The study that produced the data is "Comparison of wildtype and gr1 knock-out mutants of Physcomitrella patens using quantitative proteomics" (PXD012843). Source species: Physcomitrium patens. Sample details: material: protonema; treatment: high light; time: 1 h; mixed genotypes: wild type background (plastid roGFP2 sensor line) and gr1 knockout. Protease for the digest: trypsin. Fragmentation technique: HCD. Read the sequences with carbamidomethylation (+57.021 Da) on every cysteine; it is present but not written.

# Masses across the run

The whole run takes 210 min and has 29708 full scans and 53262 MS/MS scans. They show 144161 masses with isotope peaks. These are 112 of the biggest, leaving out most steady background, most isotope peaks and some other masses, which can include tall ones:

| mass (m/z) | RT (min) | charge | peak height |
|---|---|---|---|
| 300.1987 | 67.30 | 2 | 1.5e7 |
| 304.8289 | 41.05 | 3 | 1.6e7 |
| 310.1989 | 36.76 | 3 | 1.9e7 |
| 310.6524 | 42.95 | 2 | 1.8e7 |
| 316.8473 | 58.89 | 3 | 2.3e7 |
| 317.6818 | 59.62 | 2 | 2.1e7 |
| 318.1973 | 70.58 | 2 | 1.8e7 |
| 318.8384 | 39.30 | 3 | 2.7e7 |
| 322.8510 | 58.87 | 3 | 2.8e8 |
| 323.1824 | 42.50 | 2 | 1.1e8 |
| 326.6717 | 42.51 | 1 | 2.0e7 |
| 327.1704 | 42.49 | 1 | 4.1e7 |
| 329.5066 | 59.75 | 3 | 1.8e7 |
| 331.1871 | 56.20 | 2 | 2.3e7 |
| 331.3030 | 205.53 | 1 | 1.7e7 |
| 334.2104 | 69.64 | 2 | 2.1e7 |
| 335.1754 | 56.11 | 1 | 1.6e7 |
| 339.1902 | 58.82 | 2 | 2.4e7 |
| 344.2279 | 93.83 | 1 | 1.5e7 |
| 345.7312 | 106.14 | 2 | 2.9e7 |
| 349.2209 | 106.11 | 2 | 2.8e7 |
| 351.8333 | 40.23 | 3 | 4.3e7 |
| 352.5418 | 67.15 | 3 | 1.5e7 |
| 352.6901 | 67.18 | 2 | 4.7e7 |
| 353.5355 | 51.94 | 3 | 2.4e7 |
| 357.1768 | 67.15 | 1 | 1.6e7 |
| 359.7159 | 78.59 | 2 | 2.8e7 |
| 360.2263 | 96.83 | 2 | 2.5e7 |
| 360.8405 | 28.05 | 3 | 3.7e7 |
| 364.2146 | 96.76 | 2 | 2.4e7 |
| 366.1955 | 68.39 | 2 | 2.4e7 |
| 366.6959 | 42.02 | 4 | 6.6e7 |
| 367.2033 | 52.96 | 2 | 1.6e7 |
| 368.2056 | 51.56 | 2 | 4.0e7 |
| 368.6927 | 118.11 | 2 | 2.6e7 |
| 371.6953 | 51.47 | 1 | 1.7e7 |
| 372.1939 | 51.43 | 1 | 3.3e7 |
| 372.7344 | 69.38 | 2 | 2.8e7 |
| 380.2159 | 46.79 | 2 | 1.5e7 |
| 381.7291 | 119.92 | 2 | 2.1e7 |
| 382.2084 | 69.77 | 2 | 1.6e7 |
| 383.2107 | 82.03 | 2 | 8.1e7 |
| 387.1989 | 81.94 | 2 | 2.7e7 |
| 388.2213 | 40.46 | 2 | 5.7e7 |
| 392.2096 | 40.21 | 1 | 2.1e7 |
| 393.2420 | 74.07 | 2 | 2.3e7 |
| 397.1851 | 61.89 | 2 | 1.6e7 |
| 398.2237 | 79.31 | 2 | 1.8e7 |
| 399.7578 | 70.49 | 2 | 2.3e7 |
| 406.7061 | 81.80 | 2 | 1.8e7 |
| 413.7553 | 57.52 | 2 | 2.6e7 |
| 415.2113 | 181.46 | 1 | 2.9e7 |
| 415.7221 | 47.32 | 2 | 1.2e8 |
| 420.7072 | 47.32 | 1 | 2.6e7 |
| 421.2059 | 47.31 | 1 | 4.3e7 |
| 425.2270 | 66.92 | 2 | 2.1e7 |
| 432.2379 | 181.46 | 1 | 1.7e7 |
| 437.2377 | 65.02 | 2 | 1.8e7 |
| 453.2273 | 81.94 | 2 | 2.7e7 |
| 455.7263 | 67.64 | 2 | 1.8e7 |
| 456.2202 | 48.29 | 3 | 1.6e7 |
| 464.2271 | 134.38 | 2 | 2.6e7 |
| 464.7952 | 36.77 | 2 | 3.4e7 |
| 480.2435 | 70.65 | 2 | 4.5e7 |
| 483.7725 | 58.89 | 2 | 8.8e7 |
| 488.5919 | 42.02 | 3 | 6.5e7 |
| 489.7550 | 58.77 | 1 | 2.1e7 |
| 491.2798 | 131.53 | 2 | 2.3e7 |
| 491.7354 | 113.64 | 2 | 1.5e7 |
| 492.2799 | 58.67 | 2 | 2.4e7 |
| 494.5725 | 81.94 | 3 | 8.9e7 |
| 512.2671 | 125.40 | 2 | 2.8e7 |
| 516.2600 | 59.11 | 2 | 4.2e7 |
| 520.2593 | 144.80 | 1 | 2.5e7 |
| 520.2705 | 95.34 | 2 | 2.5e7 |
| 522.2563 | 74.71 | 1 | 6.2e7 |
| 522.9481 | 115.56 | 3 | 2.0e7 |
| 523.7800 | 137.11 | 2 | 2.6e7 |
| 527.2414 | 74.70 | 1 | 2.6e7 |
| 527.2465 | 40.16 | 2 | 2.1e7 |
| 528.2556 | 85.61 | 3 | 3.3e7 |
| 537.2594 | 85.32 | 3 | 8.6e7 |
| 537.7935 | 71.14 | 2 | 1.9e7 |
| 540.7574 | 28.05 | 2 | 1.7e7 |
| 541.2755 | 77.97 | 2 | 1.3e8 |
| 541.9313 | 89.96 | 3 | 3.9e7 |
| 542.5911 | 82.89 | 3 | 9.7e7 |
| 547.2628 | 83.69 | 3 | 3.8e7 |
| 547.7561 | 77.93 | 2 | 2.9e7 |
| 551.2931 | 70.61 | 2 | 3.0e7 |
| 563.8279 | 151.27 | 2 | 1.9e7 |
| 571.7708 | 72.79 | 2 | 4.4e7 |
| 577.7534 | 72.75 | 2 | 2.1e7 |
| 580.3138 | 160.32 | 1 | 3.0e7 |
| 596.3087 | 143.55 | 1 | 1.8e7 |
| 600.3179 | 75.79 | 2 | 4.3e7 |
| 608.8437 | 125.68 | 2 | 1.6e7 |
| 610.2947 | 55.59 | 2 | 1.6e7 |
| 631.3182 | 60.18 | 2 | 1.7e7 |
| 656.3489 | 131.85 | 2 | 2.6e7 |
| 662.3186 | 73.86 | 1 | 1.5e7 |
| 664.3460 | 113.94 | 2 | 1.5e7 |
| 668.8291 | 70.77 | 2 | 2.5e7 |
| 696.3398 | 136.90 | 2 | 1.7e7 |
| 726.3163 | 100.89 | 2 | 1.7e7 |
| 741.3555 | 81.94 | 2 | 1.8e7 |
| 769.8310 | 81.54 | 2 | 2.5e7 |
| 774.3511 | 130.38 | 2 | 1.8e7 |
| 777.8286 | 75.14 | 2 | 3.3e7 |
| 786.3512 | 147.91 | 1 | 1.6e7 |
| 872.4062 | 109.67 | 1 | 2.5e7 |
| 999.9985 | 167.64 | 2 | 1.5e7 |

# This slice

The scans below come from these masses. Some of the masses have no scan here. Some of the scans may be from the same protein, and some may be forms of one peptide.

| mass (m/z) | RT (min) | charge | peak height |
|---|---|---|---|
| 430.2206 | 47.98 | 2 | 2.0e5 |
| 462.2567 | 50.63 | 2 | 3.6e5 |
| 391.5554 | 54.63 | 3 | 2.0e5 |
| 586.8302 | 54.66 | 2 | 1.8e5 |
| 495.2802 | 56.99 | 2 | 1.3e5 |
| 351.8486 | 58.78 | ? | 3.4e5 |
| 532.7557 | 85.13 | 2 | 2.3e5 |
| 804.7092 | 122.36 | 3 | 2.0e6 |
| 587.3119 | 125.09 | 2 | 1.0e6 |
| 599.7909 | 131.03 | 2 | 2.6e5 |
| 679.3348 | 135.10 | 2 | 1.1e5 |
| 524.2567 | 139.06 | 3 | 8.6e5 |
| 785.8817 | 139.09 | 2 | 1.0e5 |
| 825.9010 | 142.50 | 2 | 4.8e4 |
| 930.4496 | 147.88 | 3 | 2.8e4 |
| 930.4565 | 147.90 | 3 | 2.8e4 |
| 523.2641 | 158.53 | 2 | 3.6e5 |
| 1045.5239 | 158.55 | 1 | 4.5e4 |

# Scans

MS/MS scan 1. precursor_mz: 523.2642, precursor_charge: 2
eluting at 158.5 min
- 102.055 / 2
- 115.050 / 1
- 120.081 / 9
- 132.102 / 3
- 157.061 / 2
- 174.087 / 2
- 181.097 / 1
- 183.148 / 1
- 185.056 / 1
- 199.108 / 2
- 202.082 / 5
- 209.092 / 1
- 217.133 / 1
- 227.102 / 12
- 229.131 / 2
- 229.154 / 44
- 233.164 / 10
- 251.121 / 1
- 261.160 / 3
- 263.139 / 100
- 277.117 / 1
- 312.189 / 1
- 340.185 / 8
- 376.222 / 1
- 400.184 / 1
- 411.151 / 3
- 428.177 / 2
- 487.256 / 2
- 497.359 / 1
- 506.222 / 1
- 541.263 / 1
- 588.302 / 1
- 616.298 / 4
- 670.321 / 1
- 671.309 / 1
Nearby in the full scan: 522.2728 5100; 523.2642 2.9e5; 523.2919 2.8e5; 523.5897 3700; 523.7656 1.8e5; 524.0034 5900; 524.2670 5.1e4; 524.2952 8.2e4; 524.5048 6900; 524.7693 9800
Assignments:
- y1+ +L, 132.102
- y2+ +P, 229.154
- b2+ +SN, 202.082
- b4+ +PE, 428.177
- b5+ +I, 541.263
- y3-H2O+, 340.185
- y4-H2O+, 487.256
- b2-NH3+, 185.056
- b4-NH3+, 411.151
- b6-H2O+, 670.321
- b6-NH3+, 671.309
- a2+, 174.087
- a4+, 400.184
- int PEIFE, 616.298
- immonium E, 102.055
- immonium F, 120.081
Hits: {"SNPEIFEPL": 0.99}
Protein: Carbonic anhydrase (LOC112284757, A0A2K1KBP3)

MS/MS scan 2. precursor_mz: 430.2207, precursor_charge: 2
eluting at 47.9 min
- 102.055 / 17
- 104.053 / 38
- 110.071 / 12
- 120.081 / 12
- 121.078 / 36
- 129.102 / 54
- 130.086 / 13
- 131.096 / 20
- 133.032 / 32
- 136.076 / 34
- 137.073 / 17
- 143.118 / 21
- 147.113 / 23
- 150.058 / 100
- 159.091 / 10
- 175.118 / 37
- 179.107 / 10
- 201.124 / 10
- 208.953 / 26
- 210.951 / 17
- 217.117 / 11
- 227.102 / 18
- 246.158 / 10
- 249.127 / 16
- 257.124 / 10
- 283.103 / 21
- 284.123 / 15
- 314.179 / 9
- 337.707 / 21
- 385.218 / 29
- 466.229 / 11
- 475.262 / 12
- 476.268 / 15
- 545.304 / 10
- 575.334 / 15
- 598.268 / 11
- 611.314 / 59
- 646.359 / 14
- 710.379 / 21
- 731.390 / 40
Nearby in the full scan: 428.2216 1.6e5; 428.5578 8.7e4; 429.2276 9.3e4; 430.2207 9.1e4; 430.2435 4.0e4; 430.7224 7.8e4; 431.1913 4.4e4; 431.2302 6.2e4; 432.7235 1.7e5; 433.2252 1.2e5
Assignments:
- y1+ +M, 150.058
- y2+ +V, 249.127
- b3+ +KGQ, 314.179
- b4+ +A, 385.218
- b6+ +PE, 611.314
- b7+ +V, 710.379
- int GQA, 257.124
- immonium E, 102.055
- immonium M, 104.053
Hits: {"KGQAPEVM": 0.95}
Protein: Carbonic anhydrase (LOC112284757, A0A2K1KBP3)

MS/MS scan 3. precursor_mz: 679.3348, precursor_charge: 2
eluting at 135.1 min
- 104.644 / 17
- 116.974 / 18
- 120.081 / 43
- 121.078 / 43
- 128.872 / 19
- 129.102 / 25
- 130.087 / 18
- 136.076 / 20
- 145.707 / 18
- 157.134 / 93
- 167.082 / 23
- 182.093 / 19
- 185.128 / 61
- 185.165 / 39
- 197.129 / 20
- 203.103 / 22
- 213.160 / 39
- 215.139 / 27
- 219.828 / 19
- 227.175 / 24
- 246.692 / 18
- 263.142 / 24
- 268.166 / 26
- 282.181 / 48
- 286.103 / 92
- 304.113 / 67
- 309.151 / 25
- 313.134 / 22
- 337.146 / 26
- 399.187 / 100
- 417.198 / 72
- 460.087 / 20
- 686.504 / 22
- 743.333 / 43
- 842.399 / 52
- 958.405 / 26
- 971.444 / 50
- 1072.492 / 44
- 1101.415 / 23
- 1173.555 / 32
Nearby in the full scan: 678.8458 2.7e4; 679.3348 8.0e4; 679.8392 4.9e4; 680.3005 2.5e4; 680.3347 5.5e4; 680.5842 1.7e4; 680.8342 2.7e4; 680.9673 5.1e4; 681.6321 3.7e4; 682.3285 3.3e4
Assignments:
- y5+, 743.333
- y6+ +V, 842.399
- y7+ +E, 971.444
- y8+ +T, 1072.492
- b2+ +AL, 185.128
- b3-H2O+, 268.166
- a2+, 157.134
- immonium F, 120.081
- immonium Y, 136.076
Hits: {"ALTTEVEEFYR": 0.99}
Protein: PHD-type domain-containing protein (LOC112282371, A0A2K1KII6)

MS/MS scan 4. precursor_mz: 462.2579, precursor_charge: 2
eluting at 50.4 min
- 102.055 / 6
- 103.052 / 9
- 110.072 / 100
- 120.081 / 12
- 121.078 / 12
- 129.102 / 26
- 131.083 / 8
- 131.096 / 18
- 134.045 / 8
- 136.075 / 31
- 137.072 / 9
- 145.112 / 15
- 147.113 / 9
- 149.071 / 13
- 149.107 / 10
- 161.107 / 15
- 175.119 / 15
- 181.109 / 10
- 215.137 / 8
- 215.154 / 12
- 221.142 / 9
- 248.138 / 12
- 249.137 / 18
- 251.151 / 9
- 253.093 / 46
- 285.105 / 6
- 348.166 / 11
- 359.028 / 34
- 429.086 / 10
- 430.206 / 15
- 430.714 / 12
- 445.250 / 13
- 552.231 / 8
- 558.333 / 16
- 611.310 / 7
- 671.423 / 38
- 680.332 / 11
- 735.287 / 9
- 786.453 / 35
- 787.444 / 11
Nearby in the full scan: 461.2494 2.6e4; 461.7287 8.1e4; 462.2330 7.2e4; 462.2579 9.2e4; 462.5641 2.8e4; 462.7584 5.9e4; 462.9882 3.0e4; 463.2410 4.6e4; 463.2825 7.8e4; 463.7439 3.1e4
Assignments:
- y1+ +R, 175.119
- y4+ +GNV, 445.250
- y5+ +I, 558.333
- y6+ +I, 671.423
- y7+ +D, 786.453
- b2+ +HD, 253.093
- b3-H2O+, 348.166
- immonium H, 110.072
Hits: {"HDIIGNVR": 0.99}
Protein: alanine--glyoxylate transaminase (LOC112287430, A9RWB7)

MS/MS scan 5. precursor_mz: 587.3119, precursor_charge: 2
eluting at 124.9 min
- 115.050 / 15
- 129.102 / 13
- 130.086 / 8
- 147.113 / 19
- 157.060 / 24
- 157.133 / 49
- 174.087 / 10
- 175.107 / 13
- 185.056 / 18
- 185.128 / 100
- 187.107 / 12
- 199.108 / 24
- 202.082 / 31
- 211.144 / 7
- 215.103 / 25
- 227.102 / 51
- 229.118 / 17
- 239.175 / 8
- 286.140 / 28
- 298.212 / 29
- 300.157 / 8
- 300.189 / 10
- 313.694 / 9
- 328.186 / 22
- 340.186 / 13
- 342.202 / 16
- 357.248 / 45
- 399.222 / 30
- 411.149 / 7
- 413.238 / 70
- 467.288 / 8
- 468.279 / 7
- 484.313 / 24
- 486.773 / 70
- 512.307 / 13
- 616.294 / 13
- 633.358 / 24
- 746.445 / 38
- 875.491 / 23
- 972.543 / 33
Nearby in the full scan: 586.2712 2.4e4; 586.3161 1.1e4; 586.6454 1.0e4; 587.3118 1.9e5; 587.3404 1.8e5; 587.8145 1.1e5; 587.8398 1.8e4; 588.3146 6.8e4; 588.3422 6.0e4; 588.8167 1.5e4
Assignments:
- y1+ +K, 147.113
- y3+ +PL, 357.248
- y5+ +FE, 633.358
- y6+ +I, 746.445
- y7+ +E, 875.491
- y8+ +P, 972.543
- y8++, 486.773
- b2+ +SN, 202.082
- y1-H2O+, 129.102
- y1-NH3+, 130.086
- y4-H2O+, 468.279
- b2-NH3+, 185.056
- b4-NH3+, 411.149
- a2+, 174.087
- int PEI, 340.186
- int PEIFE, 616.294
Hits: {"SNPEIFEPLK": 0.99}
Protein: Carbonic anhydrase (LOC112284757, A0A2K1KBP3)

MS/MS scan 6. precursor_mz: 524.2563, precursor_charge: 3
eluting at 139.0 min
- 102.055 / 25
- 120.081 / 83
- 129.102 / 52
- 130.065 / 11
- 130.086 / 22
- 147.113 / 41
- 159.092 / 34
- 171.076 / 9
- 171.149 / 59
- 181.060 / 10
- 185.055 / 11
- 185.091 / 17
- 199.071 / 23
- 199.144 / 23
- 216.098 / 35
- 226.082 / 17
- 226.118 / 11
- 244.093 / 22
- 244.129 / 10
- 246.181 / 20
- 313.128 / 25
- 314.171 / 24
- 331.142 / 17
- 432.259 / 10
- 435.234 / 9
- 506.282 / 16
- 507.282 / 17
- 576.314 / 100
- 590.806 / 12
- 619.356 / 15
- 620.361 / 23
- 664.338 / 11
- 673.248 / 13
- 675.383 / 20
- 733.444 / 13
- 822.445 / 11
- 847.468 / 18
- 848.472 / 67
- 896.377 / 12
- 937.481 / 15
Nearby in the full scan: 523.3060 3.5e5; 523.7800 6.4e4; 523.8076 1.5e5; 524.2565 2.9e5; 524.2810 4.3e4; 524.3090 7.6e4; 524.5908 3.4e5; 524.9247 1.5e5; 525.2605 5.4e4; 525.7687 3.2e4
Assignments:
- y1+ +K, 147.113
- y2+ +V, 246.181
- y3+ +W, 432.259
- y5+ +GS, 576.314
- y6+ +V, 675.383
- y7+ +F, 822.445
- y8+ +D, 937.481
- y10++ +DK, 590.806
- y11++ +F, 664.338
- b2+ +NE, 244.093
- b7+, 896.377
- y1-H2O+, 129.102
- y1-NH3+, 130.086
- b2-H2O+, 226.082
- a2+, 216.098
- int DK, 244.129
- int GSW-H2O, 313.128
- int GSW, 331.142
- immonium E, 102.055
- immonium F, 120.081
- immonium W, 159.092
Hits: {"NEFDKDFVGSWVK": 0.99}
Protein: Carbonic anhydrase (LOC112284757, A0A2K1KBP3)

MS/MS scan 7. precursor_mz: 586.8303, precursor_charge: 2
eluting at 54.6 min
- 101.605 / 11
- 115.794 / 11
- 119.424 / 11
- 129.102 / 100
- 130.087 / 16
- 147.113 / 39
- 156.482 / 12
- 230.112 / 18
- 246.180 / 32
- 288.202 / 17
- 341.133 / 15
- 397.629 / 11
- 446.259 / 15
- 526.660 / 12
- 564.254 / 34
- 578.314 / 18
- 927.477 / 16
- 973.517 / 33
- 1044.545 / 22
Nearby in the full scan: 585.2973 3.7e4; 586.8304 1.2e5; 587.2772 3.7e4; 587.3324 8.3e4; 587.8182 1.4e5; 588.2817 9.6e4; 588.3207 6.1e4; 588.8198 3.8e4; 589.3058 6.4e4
Assignments:
- y1+ +K, 147.113
- y2+ +V, 246.180
- y4+ +AE, 446.259
- y9+, 973.517
- y10+ +A, 1044.545
- b9+, 927.477
- y1-H2O+, 129.102
- y1-NH3+, 130.087
- precursor-NH3++, 578.314
Hits: {"KAAEEVVAEVK": 0.99}
Protein: Uncharacterized protein (LOC112283477, A0A2K1KGV3)

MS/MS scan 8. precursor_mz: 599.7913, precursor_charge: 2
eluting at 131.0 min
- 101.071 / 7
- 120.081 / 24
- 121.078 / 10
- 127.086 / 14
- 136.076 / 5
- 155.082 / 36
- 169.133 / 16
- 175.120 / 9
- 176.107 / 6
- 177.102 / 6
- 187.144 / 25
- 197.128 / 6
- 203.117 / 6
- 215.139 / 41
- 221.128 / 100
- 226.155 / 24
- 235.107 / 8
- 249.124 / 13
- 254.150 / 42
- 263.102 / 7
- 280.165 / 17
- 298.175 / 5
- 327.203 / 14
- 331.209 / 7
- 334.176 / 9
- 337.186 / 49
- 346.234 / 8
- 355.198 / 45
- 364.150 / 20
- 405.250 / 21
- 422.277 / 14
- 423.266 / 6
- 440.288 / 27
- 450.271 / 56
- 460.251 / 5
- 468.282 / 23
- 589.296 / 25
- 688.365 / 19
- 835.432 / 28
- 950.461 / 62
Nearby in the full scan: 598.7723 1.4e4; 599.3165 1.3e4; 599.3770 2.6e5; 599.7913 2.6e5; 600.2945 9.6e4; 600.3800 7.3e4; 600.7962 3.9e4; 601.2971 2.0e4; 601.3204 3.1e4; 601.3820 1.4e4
Assignments:
- y1+ +R, 175.120
- y3+ +GV, 331.209
- y4+ +E, 460.251
- y5+ +E, 589.296
- y6+ +V, 688.365
- y7+ +F, 835.432
- y8+ +D, 950.461
- b2+ +TF, 249.124
- b3+ +D, 364.150
- a2+, 221.128
- immonium F, 120.081
Hits: {"TFDFVEEGVR": 0.99}
Protein: Carbonic anhydrase (LOC112284757, A0A2K1KBP3)

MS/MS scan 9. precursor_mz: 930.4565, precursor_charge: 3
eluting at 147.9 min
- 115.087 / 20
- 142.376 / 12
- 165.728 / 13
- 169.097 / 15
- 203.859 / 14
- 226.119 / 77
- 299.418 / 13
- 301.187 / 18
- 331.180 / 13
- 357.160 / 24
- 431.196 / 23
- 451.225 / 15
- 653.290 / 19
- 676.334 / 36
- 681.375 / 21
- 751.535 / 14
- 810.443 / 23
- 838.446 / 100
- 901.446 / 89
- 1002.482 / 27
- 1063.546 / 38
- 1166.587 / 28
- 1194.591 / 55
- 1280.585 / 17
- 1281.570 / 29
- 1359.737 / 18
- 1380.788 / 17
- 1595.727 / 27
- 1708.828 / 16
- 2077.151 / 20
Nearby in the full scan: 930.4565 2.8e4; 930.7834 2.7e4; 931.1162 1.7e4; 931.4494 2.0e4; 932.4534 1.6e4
Assignments:
- y3+ +GPK, 301.187
- y6+ +PYD, 676.334
- y8+ +PQ, 901.446
- y8++, 451.225
- y9+ +T, 1002.482
- y11+ +DY, 1280.585
- y14+ +PAF, 1595.727
- b8+, 838.446
- b10+ +PQ, 1063.546
- b11+ +M, 1194.591
- a8+, 810.443
- int PA, 169.097
- int PQ, 226.119
- int PQM, 357.160
Hits: {"EVRPEAGVPQMPAFDYTPQPYDGPK": 0.90}
Protein: alanine--glyoxylate transaminase (LOC112287430, A9RWB7)

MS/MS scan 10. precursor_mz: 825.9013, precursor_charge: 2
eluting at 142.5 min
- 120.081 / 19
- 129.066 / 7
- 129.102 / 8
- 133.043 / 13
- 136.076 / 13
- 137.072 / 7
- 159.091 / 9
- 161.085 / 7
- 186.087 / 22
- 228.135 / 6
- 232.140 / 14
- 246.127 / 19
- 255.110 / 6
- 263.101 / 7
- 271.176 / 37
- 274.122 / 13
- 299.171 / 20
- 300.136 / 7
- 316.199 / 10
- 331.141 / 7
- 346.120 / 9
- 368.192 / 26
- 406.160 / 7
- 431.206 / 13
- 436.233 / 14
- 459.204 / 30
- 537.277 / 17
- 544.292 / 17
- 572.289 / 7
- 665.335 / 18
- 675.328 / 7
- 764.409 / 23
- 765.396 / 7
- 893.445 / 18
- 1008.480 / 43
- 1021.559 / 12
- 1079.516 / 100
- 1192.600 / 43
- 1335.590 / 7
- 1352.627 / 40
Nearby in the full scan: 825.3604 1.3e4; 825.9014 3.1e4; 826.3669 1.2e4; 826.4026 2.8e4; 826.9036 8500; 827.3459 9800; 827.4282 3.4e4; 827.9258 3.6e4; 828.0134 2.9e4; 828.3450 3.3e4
Assignments:
- y2+ +GR, 232.140
- y4+ +GF, 436.233
- y5+ +T, 537.277
- y6+ +Q, 665.335
- y7+ +V, 764.409
- y8+ +E, 893.445
- y9+ +D, 1008.480
- y10+ +A, 1079.516
- y11+ +I, 1192.600
- y12+ +C, 1352.627
- b2+ +AG, 129.066
- b3+ +G, 186.087
- b4+ +L, 299.171
- b5+ +C, 459.204
- b6+ +I, 572.289
- y12-NH3+, 1335.590
- a4+, 271.176
- a5+, 431.206
- a6+, 544.292
- int VQ, 228.135
- int LC-CO, 246.127
- int LC, 274.122
- int GLC, 331.141
- immonium F, 120.081
- immonium C(cam), 133.043
Hits: {"AGGLCIADEVQTGFGR": 0.99}
Protein: alanine--glyoxylate transaminase (LOC112287430, A9RWB7)

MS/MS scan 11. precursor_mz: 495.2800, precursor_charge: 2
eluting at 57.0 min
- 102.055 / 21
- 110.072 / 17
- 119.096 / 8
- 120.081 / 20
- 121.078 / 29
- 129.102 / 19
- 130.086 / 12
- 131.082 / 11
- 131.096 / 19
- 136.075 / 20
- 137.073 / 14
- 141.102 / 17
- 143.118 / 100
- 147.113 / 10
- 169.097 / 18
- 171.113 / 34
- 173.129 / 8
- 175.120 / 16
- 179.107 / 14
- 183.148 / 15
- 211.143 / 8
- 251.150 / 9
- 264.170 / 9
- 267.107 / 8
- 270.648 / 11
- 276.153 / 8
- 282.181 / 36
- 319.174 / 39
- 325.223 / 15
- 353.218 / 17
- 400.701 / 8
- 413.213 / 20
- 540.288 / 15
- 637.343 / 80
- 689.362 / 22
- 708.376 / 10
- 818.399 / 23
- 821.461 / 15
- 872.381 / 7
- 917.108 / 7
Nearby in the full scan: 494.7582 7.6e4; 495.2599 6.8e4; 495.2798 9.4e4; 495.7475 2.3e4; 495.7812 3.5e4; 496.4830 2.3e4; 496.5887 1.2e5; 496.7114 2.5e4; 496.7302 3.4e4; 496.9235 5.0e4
Assignments:
- y1+ +R, 175.120
- y6+, 540.288
- y6++, 270.648
- y7+ +P, 637.343
- y7++, 319.174
- y8+ +A, 708.376
- y9+ +L, 821.461
- b2+ +AP, 169.097
- b3+ +L, 282.181
- b4+ +A, 353.218
- b3-H2O+, 264.170
- a2+, 141.102
- a4+, 325.223
Hits: {"APLAPPPGGGR": 0.99}
Protein: NECAP PHear domain-containing protein (LOC112289754, A0A2K1JPI3)

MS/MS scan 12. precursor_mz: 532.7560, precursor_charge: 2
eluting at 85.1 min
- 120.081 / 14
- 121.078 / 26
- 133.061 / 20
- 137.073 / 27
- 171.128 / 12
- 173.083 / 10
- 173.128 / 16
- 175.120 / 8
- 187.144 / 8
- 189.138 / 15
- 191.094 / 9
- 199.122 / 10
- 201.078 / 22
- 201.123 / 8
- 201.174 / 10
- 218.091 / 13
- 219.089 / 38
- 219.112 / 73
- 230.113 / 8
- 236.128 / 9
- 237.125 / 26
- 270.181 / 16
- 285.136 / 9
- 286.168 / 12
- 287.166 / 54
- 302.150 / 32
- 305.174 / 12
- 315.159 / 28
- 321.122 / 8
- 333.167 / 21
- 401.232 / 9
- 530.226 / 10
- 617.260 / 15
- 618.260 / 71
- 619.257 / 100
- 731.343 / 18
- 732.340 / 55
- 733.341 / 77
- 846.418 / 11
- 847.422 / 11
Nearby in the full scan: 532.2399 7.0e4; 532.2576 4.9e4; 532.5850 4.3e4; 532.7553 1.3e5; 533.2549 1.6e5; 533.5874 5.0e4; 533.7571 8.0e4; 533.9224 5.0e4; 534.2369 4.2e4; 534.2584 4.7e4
Assignments: none
Hits: none found

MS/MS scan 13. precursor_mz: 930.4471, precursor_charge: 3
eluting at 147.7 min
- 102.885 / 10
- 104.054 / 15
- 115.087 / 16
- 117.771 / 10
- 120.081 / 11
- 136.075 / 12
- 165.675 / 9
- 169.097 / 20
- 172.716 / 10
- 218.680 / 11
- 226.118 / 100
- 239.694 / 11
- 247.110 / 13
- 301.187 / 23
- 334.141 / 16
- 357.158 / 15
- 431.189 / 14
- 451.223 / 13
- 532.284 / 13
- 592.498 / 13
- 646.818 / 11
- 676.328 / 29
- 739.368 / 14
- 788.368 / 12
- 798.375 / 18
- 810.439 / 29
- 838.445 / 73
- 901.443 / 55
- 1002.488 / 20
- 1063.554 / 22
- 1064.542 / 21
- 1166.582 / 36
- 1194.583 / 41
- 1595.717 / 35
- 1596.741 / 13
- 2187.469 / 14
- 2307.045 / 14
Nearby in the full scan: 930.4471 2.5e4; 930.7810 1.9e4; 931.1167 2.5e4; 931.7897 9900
Same precursor as scan 9 and at about the same time. Recurring here: scan 9's b10+, b11+, y3+, y6+, y8+, y8++, y9+ and y14+.
Assignments:
- y3+ +GPK, 301.187
- y6+ +PYD, 676.328
- y8+ +PQ, 901.443
- y8++, 451.223
- y9+ +T, 1002.488
- y14+, 1595.717
- y14++, 798.375
- b7+, 739.368
- b8+ +V, 838.445
- b10+ +PQ, 1063.554
- b10++, 532.284
- b11+ +M, 1194.583
- int PA, 169.097
- int PQ, 226.118
- int AFD, 334.141
- int PQM, 357.158
- int PAFD, 431.189
- immonium M, 104.054
- immonium F, 120.081
- immonium Y, 136.075
Hits: {"EVRPEAGVPQMPAFDYTPQPYDGPK": 0.90}
Protein: alanine--glyoxylate transaminase (LOC112287430, A9RWB7)

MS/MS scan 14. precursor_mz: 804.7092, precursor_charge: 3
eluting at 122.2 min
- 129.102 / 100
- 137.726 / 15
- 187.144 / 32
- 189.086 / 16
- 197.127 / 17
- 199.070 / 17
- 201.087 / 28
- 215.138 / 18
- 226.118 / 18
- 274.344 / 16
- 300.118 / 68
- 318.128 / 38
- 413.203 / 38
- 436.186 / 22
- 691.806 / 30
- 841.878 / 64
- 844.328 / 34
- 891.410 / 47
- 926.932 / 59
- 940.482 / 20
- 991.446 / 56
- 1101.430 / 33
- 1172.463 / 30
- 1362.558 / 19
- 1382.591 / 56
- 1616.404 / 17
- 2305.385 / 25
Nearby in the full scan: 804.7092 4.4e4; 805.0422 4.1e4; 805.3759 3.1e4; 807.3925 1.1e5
Assignments:
- y3+ +CEK, 436.186
- y6+ +CTF, 844.328
- y8+ +EQ, 1101.430
- y9+ +A, 1172.463
- y11+ +PL, 1382.591
- y11++, 691.806
- y14++ +GDK, 841.878
- y15++ +V, 891.410
- y16++ +A, 926.932
- y17++ +E, 991.446
- b3+ +EST, 318.128
- y1-H2O+, 129.102
- b2-H2O+, 199.070
- b3-H2O+, 300.118
- b4-H2O+, 413.203
- a2+, 189.086
- int TL-CO, 187.144
- int TL-H2O, 197.127
- int EA, 201.087
- int TL, 215.138
Hits: {"ESTLEAVGDKPLAEQCTFCEK": 0.99}
Protein: Carbonic anhydrase (LOC112284757, A0A2K1KBP3)

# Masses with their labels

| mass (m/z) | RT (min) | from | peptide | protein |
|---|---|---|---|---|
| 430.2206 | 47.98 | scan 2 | KGQAPEVM | Carbonic anhydrase (A0A2K1KBP3) |
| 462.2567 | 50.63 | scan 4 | HDIIGNVR | alanine--glyoxylate transaminase (A9RWB7) |
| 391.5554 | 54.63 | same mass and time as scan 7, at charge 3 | KAAEEVVAEVK | Uncharacterized protein (A0A2K1KGV3) |
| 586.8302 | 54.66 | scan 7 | KAAEEVVAEVK | Uncharacterized protein (A0A2K1KGV3) |
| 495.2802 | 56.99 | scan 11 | APLAPPPGGGR | NECAP PHear domain-containing protein (A0A2K1JPI3) |
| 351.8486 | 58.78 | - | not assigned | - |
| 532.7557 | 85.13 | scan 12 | not assigned | - |
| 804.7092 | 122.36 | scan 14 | ESTLEAVGDKPLAEQCTFCEK | Carbonic anhydrase (A0A2K1KBP3) |
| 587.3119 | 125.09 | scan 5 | SNPEIFEPLK | Carbonic anhydrase (A0A2K1KBP3) |
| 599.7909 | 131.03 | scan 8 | TFDFVEEGVR | Carbonic anhydrase (A0A2K1KBP3) |
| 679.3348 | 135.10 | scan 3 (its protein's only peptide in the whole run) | ALTTEVEEFYR | PHD-type domain-containing protein (A0A2K1KII6) (rests on one peptide) |
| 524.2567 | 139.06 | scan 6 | NEFDKDFVGSWVK | Carbonic anhydrase (A0A2K1KBP3) |
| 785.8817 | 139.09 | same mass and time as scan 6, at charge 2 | NEFDKDFVGSWVK | Carbonic anhydrase (A0A2K1KBP3) |
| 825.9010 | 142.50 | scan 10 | AGGLCIADEVQTGFGR | alanine--glyoxylate transaminase (A9RWB7) |
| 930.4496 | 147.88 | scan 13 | EVRPEAGVPQMPAFDYTPQPYDGPK | alanine--glyoxylate transaminase (A9RWB7) |
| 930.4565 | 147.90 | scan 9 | EVRPEAGVPQMPAFDYTPQPYDGPK | alanine--glyoxylate transaminase (A9RWB7) |
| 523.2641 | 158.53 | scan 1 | SNPEIFEPL | Carbonic anhydrase (A0A2K1KBP3) |
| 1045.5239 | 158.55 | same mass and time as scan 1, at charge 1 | SNPEIFEPL | Carbonic anhydrase (A0A2K1KBP3) |

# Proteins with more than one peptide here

- Scans 1, 2, 5, 6, 8 and 14: 6 peptides of Carbonic anhydrase (LOC112284757, A0A2K1KBP3). These scans cover residues 111-128, 208-220, 227-247 and 259-268 of its 304 residues.
- Scans 4, 9, 10 and 13: 3 peptides of alanine--glyoxylate transaminase (LOC112287430, A9RWB7). These scans cover residues 36-60, 289-304 and 400-407 of its 482 residues.